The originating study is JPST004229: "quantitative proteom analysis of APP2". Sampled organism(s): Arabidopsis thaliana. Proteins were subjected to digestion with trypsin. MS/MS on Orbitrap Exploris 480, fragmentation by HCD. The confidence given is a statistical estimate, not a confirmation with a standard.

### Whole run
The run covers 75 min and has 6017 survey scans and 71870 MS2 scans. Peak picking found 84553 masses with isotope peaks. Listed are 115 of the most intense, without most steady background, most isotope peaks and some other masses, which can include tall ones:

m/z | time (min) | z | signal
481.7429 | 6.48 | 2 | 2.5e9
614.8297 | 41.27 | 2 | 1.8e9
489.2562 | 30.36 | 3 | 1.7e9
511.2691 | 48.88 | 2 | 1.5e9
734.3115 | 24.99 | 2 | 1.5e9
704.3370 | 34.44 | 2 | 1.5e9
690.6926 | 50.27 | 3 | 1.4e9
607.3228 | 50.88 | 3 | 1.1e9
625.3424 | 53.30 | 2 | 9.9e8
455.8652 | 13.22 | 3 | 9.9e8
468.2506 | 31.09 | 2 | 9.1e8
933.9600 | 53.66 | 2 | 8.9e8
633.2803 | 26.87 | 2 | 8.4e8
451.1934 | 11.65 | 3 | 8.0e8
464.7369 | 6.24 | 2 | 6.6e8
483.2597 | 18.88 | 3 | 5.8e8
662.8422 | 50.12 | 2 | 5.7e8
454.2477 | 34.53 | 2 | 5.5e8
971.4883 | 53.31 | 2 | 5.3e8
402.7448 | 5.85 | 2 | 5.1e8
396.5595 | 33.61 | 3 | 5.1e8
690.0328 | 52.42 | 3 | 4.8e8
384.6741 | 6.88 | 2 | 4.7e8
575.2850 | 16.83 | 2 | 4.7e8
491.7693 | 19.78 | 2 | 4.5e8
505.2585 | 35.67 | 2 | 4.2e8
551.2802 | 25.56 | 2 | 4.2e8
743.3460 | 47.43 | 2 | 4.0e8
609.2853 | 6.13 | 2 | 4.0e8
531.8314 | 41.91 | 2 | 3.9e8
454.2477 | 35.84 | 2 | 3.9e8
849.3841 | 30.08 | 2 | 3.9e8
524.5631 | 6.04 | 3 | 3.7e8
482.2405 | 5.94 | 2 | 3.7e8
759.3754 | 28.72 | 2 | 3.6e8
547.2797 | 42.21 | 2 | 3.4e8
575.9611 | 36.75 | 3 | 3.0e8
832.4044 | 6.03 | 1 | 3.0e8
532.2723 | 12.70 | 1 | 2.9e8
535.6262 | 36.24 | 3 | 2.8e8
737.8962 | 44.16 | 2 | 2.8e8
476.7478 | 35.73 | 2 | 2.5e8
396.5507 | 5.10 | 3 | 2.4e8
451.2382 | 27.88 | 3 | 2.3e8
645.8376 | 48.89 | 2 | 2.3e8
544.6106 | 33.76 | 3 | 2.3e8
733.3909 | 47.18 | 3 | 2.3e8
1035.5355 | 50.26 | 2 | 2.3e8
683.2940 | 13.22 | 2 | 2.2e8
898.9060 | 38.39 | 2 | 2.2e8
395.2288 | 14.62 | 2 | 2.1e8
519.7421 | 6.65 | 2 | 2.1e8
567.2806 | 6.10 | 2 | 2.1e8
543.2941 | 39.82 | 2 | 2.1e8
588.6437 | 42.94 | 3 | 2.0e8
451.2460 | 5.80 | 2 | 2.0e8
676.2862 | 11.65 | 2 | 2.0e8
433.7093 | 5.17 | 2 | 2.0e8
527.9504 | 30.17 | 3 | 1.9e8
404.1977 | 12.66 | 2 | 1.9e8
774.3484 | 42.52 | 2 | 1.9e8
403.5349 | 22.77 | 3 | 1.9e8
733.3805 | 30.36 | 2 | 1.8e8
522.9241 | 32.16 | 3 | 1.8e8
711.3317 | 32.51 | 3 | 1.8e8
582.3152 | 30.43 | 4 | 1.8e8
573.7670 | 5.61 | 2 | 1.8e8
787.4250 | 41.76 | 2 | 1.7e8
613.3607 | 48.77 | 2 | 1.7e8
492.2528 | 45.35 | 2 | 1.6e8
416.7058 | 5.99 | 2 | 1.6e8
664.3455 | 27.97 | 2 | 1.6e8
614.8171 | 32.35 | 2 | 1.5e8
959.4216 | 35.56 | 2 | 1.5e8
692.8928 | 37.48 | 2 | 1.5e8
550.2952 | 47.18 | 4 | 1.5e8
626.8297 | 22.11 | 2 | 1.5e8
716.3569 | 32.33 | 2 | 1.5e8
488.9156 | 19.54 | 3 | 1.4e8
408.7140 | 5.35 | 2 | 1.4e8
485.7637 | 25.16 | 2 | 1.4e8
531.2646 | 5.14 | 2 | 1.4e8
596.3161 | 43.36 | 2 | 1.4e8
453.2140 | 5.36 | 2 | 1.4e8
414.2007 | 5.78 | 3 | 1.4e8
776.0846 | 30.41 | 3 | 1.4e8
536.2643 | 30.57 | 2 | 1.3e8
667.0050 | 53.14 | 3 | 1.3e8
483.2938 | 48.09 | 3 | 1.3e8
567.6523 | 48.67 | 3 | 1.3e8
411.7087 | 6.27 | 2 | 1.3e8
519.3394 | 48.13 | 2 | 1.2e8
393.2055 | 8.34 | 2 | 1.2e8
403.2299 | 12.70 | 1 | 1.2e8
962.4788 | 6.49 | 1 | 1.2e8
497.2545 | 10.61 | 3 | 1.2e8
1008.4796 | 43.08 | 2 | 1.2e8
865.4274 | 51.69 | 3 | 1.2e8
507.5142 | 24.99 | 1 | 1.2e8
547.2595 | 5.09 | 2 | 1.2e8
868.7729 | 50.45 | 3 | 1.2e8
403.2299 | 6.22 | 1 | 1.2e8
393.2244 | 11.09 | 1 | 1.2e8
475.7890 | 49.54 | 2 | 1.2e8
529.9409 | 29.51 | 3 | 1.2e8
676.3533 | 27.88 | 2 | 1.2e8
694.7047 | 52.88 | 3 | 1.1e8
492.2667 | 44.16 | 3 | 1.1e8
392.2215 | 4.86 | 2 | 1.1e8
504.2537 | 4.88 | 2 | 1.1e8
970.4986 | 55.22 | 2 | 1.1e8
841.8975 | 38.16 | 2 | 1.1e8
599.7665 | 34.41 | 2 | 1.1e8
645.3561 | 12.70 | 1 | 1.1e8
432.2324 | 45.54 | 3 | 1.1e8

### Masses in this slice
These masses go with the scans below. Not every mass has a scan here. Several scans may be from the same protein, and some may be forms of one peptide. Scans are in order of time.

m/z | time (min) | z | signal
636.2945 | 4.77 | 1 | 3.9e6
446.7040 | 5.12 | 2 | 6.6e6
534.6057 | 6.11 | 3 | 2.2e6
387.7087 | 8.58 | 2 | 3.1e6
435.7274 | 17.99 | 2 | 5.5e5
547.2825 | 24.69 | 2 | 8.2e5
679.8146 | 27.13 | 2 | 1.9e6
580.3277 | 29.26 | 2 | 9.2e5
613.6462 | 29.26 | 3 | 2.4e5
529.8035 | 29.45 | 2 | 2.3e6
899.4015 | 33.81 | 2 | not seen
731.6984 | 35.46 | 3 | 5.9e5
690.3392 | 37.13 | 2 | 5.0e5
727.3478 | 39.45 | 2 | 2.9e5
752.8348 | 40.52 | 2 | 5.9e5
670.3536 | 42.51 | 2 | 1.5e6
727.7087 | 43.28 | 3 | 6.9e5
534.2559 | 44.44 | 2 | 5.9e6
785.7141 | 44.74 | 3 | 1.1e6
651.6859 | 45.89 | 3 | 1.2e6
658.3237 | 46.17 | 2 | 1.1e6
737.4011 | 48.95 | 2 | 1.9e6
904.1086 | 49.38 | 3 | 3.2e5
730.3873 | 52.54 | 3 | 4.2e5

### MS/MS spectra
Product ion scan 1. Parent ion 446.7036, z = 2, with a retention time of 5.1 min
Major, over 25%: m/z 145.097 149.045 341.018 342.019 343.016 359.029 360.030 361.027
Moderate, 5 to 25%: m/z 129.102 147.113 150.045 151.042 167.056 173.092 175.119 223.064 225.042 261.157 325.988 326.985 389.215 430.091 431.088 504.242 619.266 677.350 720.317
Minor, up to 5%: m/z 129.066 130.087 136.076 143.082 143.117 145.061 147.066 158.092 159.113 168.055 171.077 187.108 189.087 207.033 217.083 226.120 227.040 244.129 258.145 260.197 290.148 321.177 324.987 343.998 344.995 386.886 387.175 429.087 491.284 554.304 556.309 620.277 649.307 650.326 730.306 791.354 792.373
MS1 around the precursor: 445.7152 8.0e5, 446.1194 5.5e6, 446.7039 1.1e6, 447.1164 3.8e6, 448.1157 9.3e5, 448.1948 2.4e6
Explained peaks:
mz,ion
175.119,y1 +R
290.148,y2 +D
389.215,y3 +V
504.242,y4 +D
619.266,y5 +D
720.317,y6 +T
791.354,y7 +A
173.092,b2 +TA
158.092,y1-NH3
387.175,y7-H2O 2+
145.097,a2
Assignment: TATDDVDR
Estimated probability: 99%
Other candidates: -
Likely interfering peptide: TDGEGLSSK (2+), giving y1 147.113, b2 217.083, y3 321.177, y5 491.284, y7 677.350, y8 792.373

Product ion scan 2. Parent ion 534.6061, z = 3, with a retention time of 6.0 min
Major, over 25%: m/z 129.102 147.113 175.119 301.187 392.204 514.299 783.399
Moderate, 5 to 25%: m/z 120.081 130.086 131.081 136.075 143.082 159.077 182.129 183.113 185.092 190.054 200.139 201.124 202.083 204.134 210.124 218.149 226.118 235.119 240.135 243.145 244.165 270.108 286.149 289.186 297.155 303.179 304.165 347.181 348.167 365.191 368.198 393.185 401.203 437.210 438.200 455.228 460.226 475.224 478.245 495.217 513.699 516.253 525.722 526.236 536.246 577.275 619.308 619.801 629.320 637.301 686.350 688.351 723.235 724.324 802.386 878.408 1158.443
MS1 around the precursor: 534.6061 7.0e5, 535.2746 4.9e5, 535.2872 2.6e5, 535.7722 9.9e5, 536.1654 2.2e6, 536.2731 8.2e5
Explained peaks:
mz,ion
147.113,y1 +K
218.149,y2 +A
289.186,y3 +A
514.299,y5 +PQ
629.320,y6 +D
686.350,y7 +G
783.399,y8 +P
392.204,y8 2+
619.308,y12 2+
365.191,b3 +QVH
577.275,b5 +PD
129.102,y1-H2O
130.086,y1-NH3
201.124,y2-NH3
210.124,b2-H2O
347.181,b3-H2O
348.167,b3-NH3
688.351,b6-NH3
802.386,b7-NH3
401.203,b7-H2O 2+
478.245,b9-H2O 2+
536.246,b10-NH3 2+
200.139,a2
143.082,AA internal
226.118,PQ internal
235.119,HP internal
243.145,KN internal
270.108,PGD internal
297.155,PQA internal
455.228,PDKN internal
495.217,PGDPQ internal
Assignment: QVHPDKNPGDPQAAK
Estimated probability: 99%
Other candidates: -

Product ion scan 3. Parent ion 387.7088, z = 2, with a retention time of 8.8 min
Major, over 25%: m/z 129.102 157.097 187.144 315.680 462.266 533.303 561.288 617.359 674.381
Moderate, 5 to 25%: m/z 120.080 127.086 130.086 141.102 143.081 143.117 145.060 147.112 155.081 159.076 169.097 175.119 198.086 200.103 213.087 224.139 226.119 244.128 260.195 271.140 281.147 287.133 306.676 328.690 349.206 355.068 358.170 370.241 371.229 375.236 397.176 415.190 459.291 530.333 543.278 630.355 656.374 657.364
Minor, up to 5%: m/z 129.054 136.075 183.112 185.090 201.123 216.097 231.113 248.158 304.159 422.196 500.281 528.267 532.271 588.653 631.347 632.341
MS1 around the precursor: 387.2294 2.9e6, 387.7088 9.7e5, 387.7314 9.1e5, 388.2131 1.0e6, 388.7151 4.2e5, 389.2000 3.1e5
Explained peaks:
mz,ion
175.119,y1 +R
375.236,y3 +SL
462.266,y4 +S
533.303,y5 +A
630.355,y6 +P
315.680,y6 2+
145.060,b2 +SG
306.676,y6-H2O 2+
Assignment: SGPASSLR
Estimated probability: 95%
Other candidates: -
Likely interfering peptide: VGSAAQIK (2+), giving y1 147.112, b2 157.097, b3 244.128, y2 260.195, y4 459.291, y6 617.359, y7 674.381

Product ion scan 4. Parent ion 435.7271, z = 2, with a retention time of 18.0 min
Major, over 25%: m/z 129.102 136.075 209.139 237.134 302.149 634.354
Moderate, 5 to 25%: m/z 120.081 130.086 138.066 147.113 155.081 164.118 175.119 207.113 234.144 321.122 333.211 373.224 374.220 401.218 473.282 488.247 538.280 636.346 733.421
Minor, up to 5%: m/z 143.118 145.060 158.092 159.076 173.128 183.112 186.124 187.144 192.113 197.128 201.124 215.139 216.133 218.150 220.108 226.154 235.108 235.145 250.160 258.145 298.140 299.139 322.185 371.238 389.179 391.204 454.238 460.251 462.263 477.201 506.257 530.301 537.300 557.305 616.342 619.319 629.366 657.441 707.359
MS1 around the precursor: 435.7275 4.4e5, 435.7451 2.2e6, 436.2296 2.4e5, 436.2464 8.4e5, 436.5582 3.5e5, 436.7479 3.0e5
Explained peaks:
mz,ion
175.119,y1 +R
473.282,y4 +VQA
636.346,y5 +Y
235.108,b2 +AY
158.092,y1-NH3
619.319,y5-NH3
207.113,a2
136.075,imm(Y)
Assignment: AYYVQAR
Estimated probability: 95%
Other candidates: -
Likely interfering peptide: HVPGFVSK (2+), giving y1 147.113, y2 234.144, b2 237.134, y3 333.211, y5 537.300, b5 538.280, y6 634.354, y7 733.421

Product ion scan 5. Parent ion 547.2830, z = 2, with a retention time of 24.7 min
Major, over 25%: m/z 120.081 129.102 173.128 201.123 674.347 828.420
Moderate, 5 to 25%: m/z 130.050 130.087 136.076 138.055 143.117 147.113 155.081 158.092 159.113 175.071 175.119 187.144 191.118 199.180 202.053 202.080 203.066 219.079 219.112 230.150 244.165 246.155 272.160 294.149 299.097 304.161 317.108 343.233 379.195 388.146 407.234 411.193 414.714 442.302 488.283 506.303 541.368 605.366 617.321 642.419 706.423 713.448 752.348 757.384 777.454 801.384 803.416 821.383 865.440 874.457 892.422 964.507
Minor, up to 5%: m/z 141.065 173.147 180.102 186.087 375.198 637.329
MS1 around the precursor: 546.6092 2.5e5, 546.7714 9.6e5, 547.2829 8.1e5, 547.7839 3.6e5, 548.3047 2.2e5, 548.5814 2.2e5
Explained peaks:
mz,ion
147.113,y1 +K
294.149,y2 +M[+15.9949]
407.234,y3 +L
506.303,y4 +V
605.366,y5 +V
706.423,y6 +T
777.454,y7 +A
203.066,b2 +DS
317.108,b3 +N
388.146,b4 +A
129.102,y1-H2O
130.087,y1-NH3
230.150,y2-CH4SO
343.233,y3-CH4SO
442.302,y4-CH4SO
541.368,y5-CH4SO
642.419,y6-CH4SO
874.457,y8-NH3
299.097,b3-H2O
175.071,a2
Assignment: DSNATVVLM[+15.9949]K
Estimated probability: 99%
Other candidates: -
Likely interfering peptide: SLAM[+15.9949]GELEAR (2+), giving y1 175.119, b2 201.123, y2 246.155, b3 272.160, y3 375.198, y4 488.283, y5 617.321, y6 674.347, y7 821.383, y8 892.422

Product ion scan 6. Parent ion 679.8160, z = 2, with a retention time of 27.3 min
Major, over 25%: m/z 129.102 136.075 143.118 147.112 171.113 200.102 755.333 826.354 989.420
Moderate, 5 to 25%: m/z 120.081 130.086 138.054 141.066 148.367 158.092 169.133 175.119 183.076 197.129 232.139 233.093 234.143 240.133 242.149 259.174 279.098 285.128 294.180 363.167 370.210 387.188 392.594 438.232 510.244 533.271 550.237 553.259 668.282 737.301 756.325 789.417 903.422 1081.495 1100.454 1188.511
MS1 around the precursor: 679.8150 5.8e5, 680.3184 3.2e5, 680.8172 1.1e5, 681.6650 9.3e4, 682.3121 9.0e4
Explained peaks:
mz,ion
147.112,y1 +K
234.143,y2 +S
438.232,y4 +GF
553.259,y5 +D
668.282,y6 +D
826.354,y8 +AS
989.420,y9 +Y
1188.511,y11 +AQ
171.113,b2 +AV
242.149,b3 +A
370.210,b4 +Q
533.271,b5 +Y
129.102,y1-H2O
130.086,y1-NH3
737.301,y7-H2O
1100.454,y10-NH3
550.237,y10-H2O 2+
143.118,a2
200.102,AQ internal
363.167,AQY internal
120.081,imm(F)
136.075,imm(Y)
Assignment: AVAQYASDDGFSK
Estimated probability: 99%
Other candidates: -

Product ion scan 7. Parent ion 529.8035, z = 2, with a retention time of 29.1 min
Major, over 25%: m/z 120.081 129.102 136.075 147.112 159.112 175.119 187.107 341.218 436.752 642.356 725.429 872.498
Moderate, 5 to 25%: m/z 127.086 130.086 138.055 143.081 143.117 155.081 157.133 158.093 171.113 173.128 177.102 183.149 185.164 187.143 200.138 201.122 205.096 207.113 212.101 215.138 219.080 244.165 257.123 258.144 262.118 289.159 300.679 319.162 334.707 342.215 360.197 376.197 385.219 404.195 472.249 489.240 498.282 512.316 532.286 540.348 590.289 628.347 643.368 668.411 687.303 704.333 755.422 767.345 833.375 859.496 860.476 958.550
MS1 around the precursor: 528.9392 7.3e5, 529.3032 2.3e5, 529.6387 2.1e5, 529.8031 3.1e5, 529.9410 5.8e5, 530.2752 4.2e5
Explained peaks:
mz,ion
147.112,y1 +K
244.165,y2 +P
341.218,y3 +P
540.348,y5 +AK
668.411,y7 +GA
334.707,y7 2+
725.429,y8 +G
872.498,y9 +F
436.752,y9 2+
187.107,b2 +SV
590.289,b7
129.102,y1-H2O
130.086,y1-NH3
159.112,a2
143.081,AA internal
177.102,FG-CO internal
200.138,AK internal
205.096,FG internal
257.123,GGAA internal
262.118,FGG internal
120.081,imm(F)
Assignment: SVFGGAAKPPK
Estimated probability: 99%
Other candidates: -

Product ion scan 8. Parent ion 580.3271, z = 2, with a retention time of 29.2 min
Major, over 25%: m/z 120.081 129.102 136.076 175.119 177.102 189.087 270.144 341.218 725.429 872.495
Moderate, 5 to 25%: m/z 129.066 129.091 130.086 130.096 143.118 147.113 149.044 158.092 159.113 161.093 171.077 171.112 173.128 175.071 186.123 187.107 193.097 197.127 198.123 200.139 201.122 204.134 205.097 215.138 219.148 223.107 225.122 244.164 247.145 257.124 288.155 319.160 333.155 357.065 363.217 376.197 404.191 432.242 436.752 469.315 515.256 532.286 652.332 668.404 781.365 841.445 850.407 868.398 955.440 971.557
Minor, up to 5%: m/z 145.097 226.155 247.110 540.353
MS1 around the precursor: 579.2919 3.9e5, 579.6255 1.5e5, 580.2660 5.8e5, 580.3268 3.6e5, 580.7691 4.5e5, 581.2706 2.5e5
Compared with scan 7, this peptide measures about 101.05 Da heavier. The peaks in common include scan 7's y1, y2, y3, y5, y7, y8, y9 and y9 2+. Moved by the same mass: scan 7's b2 to 288.155 (b3 here).
Explained peaks:
mz,ion
147.113,y1 +K
244.164,y2 +P
341.218,y3 +P
469.315,y4 +K
540.353,y5 +A
668.404,y7 +GA
725.429,y8 +G
363.217,y8 2+
872.495,y9 +F
436.752,y9 2+
971.557,y10 +V
189.087,b2 +TS
288.155,b3 +V
129.102,y1-H2O
130.086,y1-NH3
226.155,y2-H2O
171.077,b2-H2O
270.144,b3-H2O
161.093,a2
129.066,GA internal
159.113,SV-CO internal
177.102,FG-CO internal
187.107,SV internal
200.139,AK internal
205.097,FG internal
219.148,VF-CO internal
247.145,VF internal
257.124,GGAA internal
333.155,FGGA internal
120.081,imm(F)
Assignment: TSVFGGAAKPPK
Estimated probability: 99%
Other candidates: -

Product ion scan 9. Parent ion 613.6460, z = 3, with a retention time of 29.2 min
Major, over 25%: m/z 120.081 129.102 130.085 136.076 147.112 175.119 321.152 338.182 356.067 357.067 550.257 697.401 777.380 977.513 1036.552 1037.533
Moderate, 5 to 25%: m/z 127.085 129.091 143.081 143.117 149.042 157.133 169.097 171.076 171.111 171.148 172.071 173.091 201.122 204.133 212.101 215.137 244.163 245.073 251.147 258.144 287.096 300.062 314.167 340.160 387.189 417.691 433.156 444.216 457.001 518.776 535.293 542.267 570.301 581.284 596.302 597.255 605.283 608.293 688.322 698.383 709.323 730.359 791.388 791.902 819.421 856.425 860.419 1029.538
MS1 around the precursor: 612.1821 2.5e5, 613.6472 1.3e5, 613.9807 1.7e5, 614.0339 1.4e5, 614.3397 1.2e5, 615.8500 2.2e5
Explained peaks:
mz,ion
147.112,y1 +K
244.163,y2 +P
697.401,y6
1036.552,y9 +PNQ
518.776,y9 2+
791.388,y14 2+
258.144,b3 +SGL
129.102,y1-H2O
130.085,y1-NH3
Assignment: SGLSTDEIPNQPAERPK
Estimated probability: 90%
Other candidates: -

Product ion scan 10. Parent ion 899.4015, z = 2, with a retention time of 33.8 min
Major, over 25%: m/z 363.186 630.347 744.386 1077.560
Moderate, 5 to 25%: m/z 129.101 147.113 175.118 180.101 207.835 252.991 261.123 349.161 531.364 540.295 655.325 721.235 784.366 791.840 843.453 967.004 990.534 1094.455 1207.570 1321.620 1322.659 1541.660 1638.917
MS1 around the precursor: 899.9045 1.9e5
Explained peaks:
mz,ion
147.113,y1 +K
363.186,y3 +SE
630.347,y6 +PGI
744.386,y7 +N
843.453,y8 +V
990.534,y9 +F
1077.560,y10 +S
1321.620,y12 +DE
721.235,b7
129.101,y1-H2O
Assignment: ASGNM[+15.9949]DESFVNPGISEK
Estimated probability: 99%
Other candidates: -

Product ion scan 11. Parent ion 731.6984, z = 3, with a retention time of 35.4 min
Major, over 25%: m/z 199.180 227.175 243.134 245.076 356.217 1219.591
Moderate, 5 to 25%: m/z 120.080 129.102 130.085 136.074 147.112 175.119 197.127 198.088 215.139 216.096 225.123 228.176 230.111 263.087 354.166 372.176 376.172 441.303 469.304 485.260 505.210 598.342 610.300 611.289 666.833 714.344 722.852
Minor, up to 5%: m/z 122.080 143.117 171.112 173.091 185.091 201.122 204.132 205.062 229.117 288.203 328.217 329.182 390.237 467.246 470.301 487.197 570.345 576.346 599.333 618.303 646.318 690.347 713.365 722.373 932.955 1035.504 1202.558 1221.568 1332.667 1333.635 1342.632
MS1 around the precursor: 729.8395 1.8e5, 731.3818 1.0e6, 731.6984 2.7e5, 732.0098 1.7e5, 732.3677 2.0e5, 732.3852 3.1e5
Explained peaks:
mz,ion
175.119,y1 +R
576.346,y5
1035.504,y9
1219.591,y11 +PS
610.300,y11 2+
1332.667,y12 +L
666.833,y12 2+
932.955,y17 2+
216.096,b3 +GSA
329.182,b4 +L
1202.558,y11-NH3
198.088,b3-H2O
Assignment: GSALGM[+15.9949]VTQLPSNDETSVSKR
Estimated probability: 90%
Other candidates: -

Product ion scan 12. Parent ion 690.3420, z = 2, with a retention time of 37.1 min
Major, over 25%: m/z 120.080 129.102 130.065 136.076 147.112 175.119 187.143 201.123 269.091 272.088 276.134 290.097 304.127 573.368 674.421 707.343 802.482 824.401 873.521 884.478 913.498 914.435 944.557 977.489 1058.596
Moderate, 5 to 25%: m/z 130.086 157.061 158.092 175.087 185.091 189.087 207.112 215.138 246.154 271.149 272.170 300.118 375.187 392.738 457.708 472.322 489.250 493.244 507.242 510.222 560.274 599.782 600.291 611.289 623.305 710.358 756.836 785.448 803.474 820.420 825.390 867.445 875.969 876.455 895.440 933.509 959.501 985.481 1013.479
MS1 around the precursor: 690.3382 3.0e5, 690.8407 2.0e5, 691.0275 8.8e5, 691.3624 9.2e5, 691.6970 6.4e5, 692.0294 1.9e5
Explained peaks:
mz,ion
147.112,y1 +K
510.222,y4 +SEM[+15.9949]
623.305,y5 +L
977.489,y9
489.250,y9 2+
290.097,b3 +SSD
129.102,y1-H2O
130.086,y1-NH3
913.498,y9-CH4SO
157.061,b2-H2O
272.088,b3-H2O
Assignment: SSDIPSAVLSEM[+15.9949]K
Estimated probability: 90%
Other candidates: -

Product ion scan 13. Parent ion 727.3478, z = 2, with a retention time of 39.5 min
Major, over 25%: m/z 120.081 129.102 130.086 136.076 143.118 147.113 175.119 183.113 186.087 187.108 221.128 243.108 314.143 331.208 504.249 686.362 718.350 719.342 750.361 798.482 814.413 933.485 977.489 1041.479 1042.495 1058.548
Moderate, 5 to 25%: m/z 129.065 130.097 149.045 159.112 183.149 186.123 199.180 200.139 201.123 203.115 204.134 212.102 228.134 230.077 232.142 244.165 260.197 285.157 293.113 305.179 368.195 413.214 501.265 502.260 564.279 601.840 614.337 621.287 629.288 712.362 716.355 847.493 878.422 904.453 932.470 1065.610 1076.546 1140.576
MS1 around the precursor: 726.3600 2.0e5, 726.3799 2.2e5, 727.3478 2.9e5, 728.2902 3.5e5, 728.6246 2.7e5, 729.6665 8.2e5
Explained peaks:
mz,ion
175.119,y1 +R
564.279,y4 +EIM[+15.9949]
750.361,y5 +W
878.422,y6 +Q
1041.479,y7 +Y
129.065,b2 +AG
186.087,b3 +G
314.143,b4 +Q
413.214,b5 +V
686.362,y5-CH4SO
1076.546,y8-CH4SO
718.350,parent-H2O 2+
243.108,GGQ internal
285.157,GQV internal
136.076,imm(Y)
Assignment: AGGQVYQWEIM[+15.9949]R
Estimated probability: 99%
Other candidates: -

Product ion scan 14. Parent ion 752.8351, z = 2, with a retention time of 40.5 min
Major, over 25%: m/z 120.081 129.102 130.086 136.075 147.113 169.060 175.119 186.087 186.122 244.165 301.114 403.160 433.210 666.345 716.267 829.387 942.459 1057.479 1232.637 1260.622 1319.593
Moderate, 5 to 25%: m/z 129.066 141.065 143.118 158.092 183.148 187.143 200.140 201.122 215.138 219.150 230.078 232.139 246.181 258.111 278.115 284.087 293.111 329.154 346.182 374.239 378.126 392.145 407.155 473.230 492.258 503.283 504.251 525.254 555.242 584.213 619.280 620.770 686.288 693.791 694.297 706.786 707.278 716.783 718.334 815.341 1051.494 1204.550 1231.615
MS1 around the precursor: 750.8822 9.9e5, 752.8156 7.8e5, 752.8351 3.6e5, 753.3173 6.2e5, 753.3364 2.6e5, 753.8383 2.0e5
Explained peaks:
mz,ion
147.113,y1 +K
246.181,y2 +V
374.239,y3 +Q
503.283,y4 +E
666.345,y5 +Y
942.459,y7 +LM[+31.9898]
1057.479,y8 +D
1204.550,y9 +F
1319.593,y10 +D
186.087,b2 +AN
301.114,b3 +D
129.102,y1-H2O
130.086,y1-NH3
169.060,b2-NH3
284.087,b3-NH3
158.092,a2
230.078,ND internal
258.111,EQ internal
293.111,YE internal
378.126,DFD internal
392.145,DLM[+31.9898] internal
120.081,imm(F)
136.075,imm(Y)
Assignment: ANDFDLM[+31.9898]YEQVK
Estimated probability: 90%
Other candidates: -

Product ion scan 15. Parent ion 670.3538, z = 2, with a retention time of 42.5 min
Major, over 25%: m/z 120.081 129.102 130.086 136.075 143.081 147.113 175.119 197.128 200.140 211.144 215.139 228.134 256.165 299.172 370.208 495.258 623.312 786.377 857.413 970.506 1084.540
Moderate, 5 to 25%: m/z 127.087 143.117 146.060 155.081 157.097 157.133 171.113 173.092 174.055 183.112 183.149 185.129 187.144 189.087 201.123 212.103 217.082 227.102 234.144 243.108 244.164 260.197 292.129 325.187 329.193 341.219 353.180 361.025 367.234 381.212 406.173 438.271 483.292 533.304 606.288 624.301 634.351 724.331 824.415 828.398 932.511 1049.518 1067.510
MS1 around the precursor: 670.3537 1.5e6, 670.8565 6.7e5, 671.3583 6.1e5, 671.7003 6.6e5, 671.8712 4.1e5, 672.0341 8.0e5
Explained peaks:
mz,ion
147.113,y1 +K
234.144,y2 +S
381.212,y3 +F
495.258,y4 +N
623.312,y5 +Q
786.377,y6 +Y
857.413,y7 +A
970.506,y8 +L
1084.540,y9 +N
143.081,b2 +AA
256.165,b3 +L
370.208,b4 +N
483.292,b5 +L
129.102,y1-H2O
130.086,y1-NH3
606.288,y5-NH3
1067.510,y9-NH3
353.180,b4-NH3
157.133,AL-CO internal
185.129,AL internal
200.140,LN-CO internal
228.134,LN internal
243.108,QN internal
292.129,YQ internal
299.172,ALN internal
341.219,LNL internal
406.173,YQN internal
120.081,imm(F)
136.075,imm(Y)
Assignment: AALNLAYQNFSK
Estimated probability: 99%
Other candidates: -

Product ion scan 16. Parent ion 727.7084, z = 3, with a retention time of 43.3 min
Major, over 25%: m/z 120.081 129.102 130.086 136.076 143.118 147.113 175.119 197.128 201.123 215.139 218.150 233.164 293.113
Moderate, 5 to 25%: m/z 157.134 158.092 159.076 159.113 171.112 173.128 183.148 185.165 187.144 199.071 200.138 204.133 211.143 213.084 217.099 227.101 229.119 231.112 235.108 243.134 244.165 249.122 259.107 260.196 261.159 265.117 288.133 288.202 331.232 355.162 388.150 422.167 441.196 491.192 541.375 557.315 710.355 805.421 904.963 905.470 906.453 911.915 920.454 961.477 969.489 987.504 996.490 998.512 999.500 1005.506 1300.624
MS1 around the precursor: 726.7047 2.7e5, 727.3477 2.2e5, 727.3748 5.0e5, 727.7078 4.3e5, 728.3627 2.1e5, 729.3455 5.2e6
Explained peaks: no assignments
Assignment: no confident match

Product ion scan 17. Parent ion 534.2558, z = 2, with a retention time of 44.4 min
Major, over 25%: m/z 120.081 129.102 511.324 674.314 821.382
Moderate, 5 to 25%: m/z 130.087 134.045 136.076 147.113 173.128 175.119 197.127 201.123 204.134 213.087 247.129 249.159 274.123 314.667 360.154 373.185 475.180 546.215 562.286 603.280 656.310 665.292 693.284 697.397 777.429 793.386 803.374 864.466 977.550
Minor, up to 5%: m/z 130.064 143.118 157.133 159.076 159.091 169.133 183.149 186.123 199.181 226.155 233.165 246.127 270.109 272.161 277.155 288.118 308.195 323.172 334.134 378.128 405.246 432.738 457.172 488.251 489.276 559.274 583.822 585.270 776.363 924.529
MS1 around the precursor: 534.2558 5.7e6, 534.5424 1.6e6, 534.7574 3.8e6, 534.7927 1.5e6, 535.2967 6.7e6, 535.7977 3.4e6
Explained peaks:
mz,ion
134.045,y1 +D
247.129,y2 +I
226.155,b2 +KP
488.251,b4 +DF
603.280,b5 +D
674.314,b6 +A
821.382,b7 +F
323.172,b3-H2O
585.270,b5-H2O
656.310,b6-H2O
803.374,b7-H2O
793.386,a7
213.087,PD internal
360.154,PDF internal
378.128,DFD internal
475.180,PDFD internal
546.215,PDFDA internal
693.284,PDFDAF internal
120.081,imm(F)
Assignment: KPDFDAFID
Estimated probability: 99%
Other candidates: -

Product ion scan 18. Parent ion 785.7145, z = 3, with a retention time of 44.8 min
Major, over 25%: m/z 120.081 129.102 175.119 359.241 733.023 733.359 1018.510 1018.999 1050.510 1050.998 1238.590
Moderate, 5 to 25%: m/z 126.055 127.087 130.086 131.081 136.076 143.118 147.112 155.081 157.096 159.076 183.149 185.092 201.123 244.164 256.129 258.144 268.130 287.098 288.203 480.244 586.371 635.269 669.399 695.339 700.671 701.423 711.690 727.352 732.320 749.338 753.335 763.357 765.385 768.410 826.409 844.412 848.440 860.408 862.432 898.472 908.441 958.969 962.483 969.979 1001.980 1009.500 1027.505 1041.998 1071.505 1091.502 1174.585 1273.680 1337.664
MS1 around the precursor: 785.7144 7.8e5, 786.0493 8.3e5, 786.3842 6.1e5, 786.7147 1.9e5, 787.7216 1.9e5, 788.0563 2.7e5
Explained peaks:
mz,ion
175.119,y1 +R
288.203,y2 +L
359.241,y3 +A
586.371,y5 +NI
848.440,y7 +DM[+15.9949]
962.483,y8 +N
1091.502,y9 +E
1238.590,y10 +F
1337.664,y11 +V
826.409,y14 2+ +ADK
1001.980,y17 2+ +STY
1050.510,y18 2+ +P
700.671,y18 3+
733.023,y19 3+ +P
159.076,b2 +TG
256.129,b3 +P
898.472,y8-CH4SO
1174.585,y10-CH4SO
969.979,y17-CH4SO 2+
1018.510,y18-CH4SO 2+
1041.998,y18-NH3 2+
131.081,a2
635.269,PSTYAD internal
120.081,imm(F)
136.076,imm(Y)
733.359,y19 3+ 13C
Assignment: TGPPSTYADKVFENDM[+15.9949]NIALR
Estimated probability: 99%
Other candidates: -

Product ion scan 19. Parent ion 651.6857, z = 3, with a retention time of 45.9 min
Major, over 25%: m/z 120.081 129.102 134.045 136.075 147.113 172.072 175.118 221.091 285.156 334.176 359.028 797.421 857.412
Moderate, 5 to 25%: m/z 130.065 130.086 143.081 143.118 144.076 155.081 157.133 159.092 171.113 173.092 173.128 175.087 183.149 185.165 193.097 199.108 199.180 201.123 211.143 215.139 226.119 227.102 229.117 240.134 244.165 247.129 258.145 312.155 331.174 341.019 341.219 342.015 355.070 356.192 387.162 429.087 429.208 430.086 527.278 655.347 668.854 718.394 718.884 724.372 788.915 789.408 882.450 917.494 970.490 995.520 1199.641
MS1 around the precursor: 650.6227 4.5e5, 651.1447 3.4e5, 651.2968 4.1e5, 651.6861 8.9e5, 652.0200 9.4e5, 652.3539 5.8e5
Explained peaks:
mz,ion
134.045,y1 +D
247.129,y2 +L
172.072,b2 +NG
285.156,b3 +I
356.192,b4 +A
1199.641,b11
668.854,b12 2+ +H
718.394,b13 2+ +V
797.421,b15 2+ +TG
229.117,y2-H2O
788.915,b15-NH3 2+
144.076,a2
240.134,VTG-H2O internal
258.145,VTG internal
341.219,GIAV internal
136.075,imm(Y)
Assignment: NGIAVEKPIYNHVTGLLD
Estimated probability: 99%
Other candidates: -

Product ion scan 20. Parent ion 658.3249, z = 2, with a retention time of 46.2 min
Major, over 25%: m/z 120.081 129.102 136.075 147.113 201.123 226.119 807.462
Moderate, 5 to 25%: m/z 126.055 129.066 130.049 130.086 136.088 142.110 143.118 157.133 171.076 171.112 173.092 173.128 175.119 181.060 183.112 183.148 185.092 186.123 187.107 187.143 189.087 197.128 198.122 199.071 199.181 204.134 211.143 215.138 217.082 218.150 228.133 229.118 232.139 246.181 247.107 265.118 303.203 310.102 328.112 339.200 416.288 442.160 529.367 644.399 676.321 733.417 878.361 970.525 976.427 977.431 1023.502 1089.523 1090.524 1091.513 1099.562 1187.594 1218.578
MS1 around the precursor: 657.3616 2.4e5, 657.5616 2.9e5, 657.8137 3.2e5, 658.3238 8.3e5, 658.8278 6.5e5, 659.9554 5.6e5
Explained peaks:
mz,ion
147.113,y1 +K
246.181,y2 +V
303.203,y3 +G
416.288,y4 +L
529.367,y5 +I
644.399,y6 +D
807.462,y7 +Y
970.525,y8 +Y
1099.562,y9 +E
217.082,b2 +ES
129.102,y1-H2O
130.086,y1-NH3
199.071,b2-H2O
328.112,b3-H2O
189.087,a2
442.160,YYD internal
136.075,imm(Y)
Assignment: ESEYYDILGVK
Estimated probability: 99%
Other candidates: -

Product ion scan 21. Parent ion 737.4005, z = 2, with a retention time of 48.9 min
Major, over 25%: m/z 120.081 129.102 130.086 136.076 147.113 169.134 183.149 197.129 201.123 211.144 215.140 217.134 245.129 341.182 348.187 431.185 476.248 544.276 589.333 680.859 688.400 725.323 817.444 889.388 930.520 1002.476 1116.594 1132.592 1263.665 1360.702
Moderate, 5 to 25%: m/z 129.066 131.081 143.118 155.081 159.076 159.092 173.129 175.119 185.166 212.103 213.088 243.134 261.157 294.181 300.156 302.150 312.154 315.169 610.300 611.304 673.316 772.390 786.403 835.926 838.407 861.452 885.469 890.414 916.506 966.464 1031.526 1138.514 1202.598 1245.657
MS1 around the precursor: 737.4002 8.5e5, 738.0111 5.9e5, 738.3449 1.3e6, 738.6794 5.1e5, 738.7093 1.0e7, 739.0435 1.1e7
Explained peaks:
mz,ion
147.113,y1 +K
261.157,y2 +N
348.187,y3 +S
476.248,y4 +Q
589.333,y5 +L
688.400,y6 +V
817.444,y7 +E
930.520,y8 +I
1116.594,y10 +GE
1263.665,y11 +F
1360.702,y12 +P
680.859,y12 2+
211.144,b2 +LP
544.276,b5 +FGE
786.403,b7 +IE
885.469,b8 +V
129.102,y1-H2O
130.086,y1-NH3
1245.657,y11-H2O
183.149,a2
215.140,EI-CO internal
217.134,PF-CO internal
243.134,EI internal
245.129,PF internal
300.156,GEI internal
302.150,PFG internal
673.316,PFGEIE internal
120.081,imm(F)
Assignment: LPFGEIEVLQSNK
Estimated probability: 99%
Other candidates: -

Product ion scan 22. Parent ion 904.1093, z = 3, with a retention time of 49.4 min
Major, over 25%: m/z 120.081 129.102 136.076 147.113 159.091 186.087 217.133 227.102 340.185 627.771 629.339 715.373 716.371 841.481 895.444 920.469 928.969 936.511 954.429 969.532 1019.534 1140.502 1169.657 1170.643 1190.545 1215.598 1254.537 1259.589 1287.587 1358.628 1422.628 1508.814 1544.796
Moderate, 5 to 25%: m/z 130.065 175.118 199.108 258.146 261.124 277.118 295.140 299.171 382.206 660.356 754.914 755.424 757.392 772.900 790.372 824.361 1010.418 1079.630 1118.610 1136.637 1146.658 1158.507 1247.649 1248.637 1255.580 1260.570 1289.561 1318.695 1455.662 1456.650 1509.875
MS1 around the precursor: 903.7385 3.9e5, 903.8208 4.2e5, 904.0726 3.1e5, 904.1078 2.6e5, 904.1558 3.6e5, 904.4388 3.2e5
Explained peaks:
mz,ion
147.113,y1 +K
936.511,y8
1146.658,y10 +PL
1544.796,y14
772.900,y14 2+
928.969,y17 2+ +PSQ
129.102,y1-H2O
258.146,y2-H2O
629.339,y11-H2O 2+
715.373,y13-H2O 2+
920.469,y17-NH3 2+
340.185,EPL internal
120.081,imm(F)
Assignment: GM[+15.9949]FEM[+15.9949]LIPSQPGDEPLPHDVLVEK
Estimated probability: 60%
Other candidates: none of these [40%]
Likely interfering peptide: DRPNPSTGEWFPAPFDASSVDNM[+15.9949]R (3+), giving y1 175.118, y7 824.361, b9 954.429, y9 1010.418, b10 1140.502, y11 1254.537, y13 1422.628, b13 1455.662

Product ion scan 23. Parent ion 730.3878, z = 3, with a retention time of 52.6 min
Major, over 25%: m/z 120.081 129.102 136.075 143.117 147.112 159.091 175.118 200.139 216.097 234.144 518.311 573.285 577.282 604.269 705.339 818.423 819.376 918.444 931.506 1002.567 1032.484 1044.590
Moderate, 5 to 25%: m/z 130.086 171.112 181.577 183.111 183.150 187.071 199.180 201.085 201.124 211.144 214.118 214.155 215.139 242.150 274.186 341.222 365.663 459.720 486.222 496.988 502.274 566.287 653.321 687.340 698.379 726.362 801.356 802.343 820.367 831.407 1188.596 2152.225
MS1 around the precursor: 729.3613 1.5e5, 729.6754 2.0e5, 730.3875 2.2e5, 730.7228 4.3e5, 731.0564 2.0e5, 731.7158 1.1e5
Explained peaks:
mz,ion
147.112,y1 +K
234.144,y2 +S
577.282,y5 +DEV
705.339,y6 +Q
818.423,y7 +L
931.506,y8 +L
1044.590,y9 +L
216.097,b2 +SQ
604.269,b6
1032.484,b11
129.102,y1-H2O
130.086,y1-NH3
801.356,b9-H2O
802.343,b9-NH3
143.117,AV-CO internal
171.112,AV internal
214.118,VN internal
214.155,LQ-CO internal
242.150,LQ internal
Assignment: SQVM[+15.9949]AASGAVNLLLLQDEVSK
Estimated probability: 99%
Other candidates: -

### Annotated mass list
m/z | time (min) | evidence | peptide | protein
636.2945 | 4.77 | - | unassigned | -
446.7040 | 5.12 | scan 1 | TATDDVDR | hypothetical protein (A0A178VTP7)
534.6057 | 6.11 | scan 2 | QVHPDKNPGDPQAAK | hypothetical protein (A0A384LIF6)
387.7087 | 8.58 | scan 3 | SGPASSLR | hypothetical protein (A0A178VTP7)
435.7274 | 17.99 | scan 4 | AYYVQAR | hypothetical protein (A0A384LIF6)
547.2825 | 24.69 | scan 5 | DSNATVVLM[+15.9949]K | hypothetical protein (A0A178VTP7)
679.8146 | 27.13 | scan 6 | AVAQYASDDGFSK | hypothetical protein (A0A178VTP7)
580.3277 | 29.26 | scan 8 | TSVFGGAAKPPK | At1g32060
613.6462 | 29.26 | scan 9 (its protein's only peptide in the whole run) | SGLSTDEIPNQPAERPK | T23J18.15 (Q9LPY6) (rests on one peptide)
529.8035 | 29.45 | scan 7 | SVFGGAAKPPK | At1g32060
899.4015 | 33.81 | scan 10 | ASGNM[+15.9949]DESFVNPGISEK | FTSH11
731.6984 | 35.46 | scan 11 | GSALGM[+15.9949]VTQLPSNDETSVSKR | FTSH11
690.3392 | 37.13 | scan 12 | SSDIPSAVLSEM[+15.9949]K | At1g09620
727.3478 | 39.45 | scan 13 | AGGQVYQWEIM[+15.9949]R | At1g09620
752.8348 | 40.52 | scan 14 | ANDFDLM[+31.9898]YEQVK | At1g32060
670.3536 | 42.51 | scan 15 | AALNLAYQNFSK | At1g09620
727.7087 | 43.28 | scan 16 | unassigned | -
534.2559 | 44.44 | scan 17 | KPDFDAFID | At1g32060
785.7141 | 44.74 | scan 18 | TGPPSTYADKVFENDM[+15.9949]NIALR | At1g09620
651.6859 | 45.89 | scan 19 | NGIAVEKPIYNHVTGLLD | At1g32060
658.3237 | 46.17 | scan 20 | ESEYYDILGVK | hypothetical protein (A0A384LIF6)
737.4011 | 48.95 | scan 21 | LPFGEIEVLQSNK | At1g09620
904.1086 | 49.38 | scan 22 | GM[+15.9949]FEM[+15.9949]LIPSQPGDEPLPHDVLVEK (uncertain) | CCP1, if the peptide is right
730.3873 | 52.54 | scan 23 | SQVM[+15.9949]AASGAVNLLLLQDEVSK | hypothetical protein (A0A384LIF6)

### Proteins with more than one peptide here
- Scans 1, 3, 5 and 6: 4 peptides of hypothetical protein (AXX17_At2g22160, A0A178VTP7). These scans cover residues 113-120, 125-145 and 164-173 of its 230 residues.
- Scans 2, 4, 20 and 23: 4 peptides of hypothetical protein (At4g39150, A0A384LIF6). These scans cover residues 4-14, 25-46 and 222-242 of its 345 residues.
- Scans 7, 8, 14, 17 and 19: 5 peptides of Phosphoribulokinase, chloroplastic (At1g32060, P25697). These scans cover residues 71-82, 124-135, 139-156 and 224-232 of its 395 residues.
- Scans 10 and 11: 2 peptides of ATP-dependent zinc metalloprotease FTSH 11, chloroplastic/mitochondrial (FTSH11, Q9FGM0). These scans cover residues 263-279 and 646-666 of its 806 residues.
- Scans 12, 13, 15, 18 and 21: 5 peptides of Leucine--tRNA ligase, cytoplasmic (At1g09620, F4I116). These scans cover residues 155-166, 334-345, 648-660, 785-805 and 1022-1034 of its 1091 residues.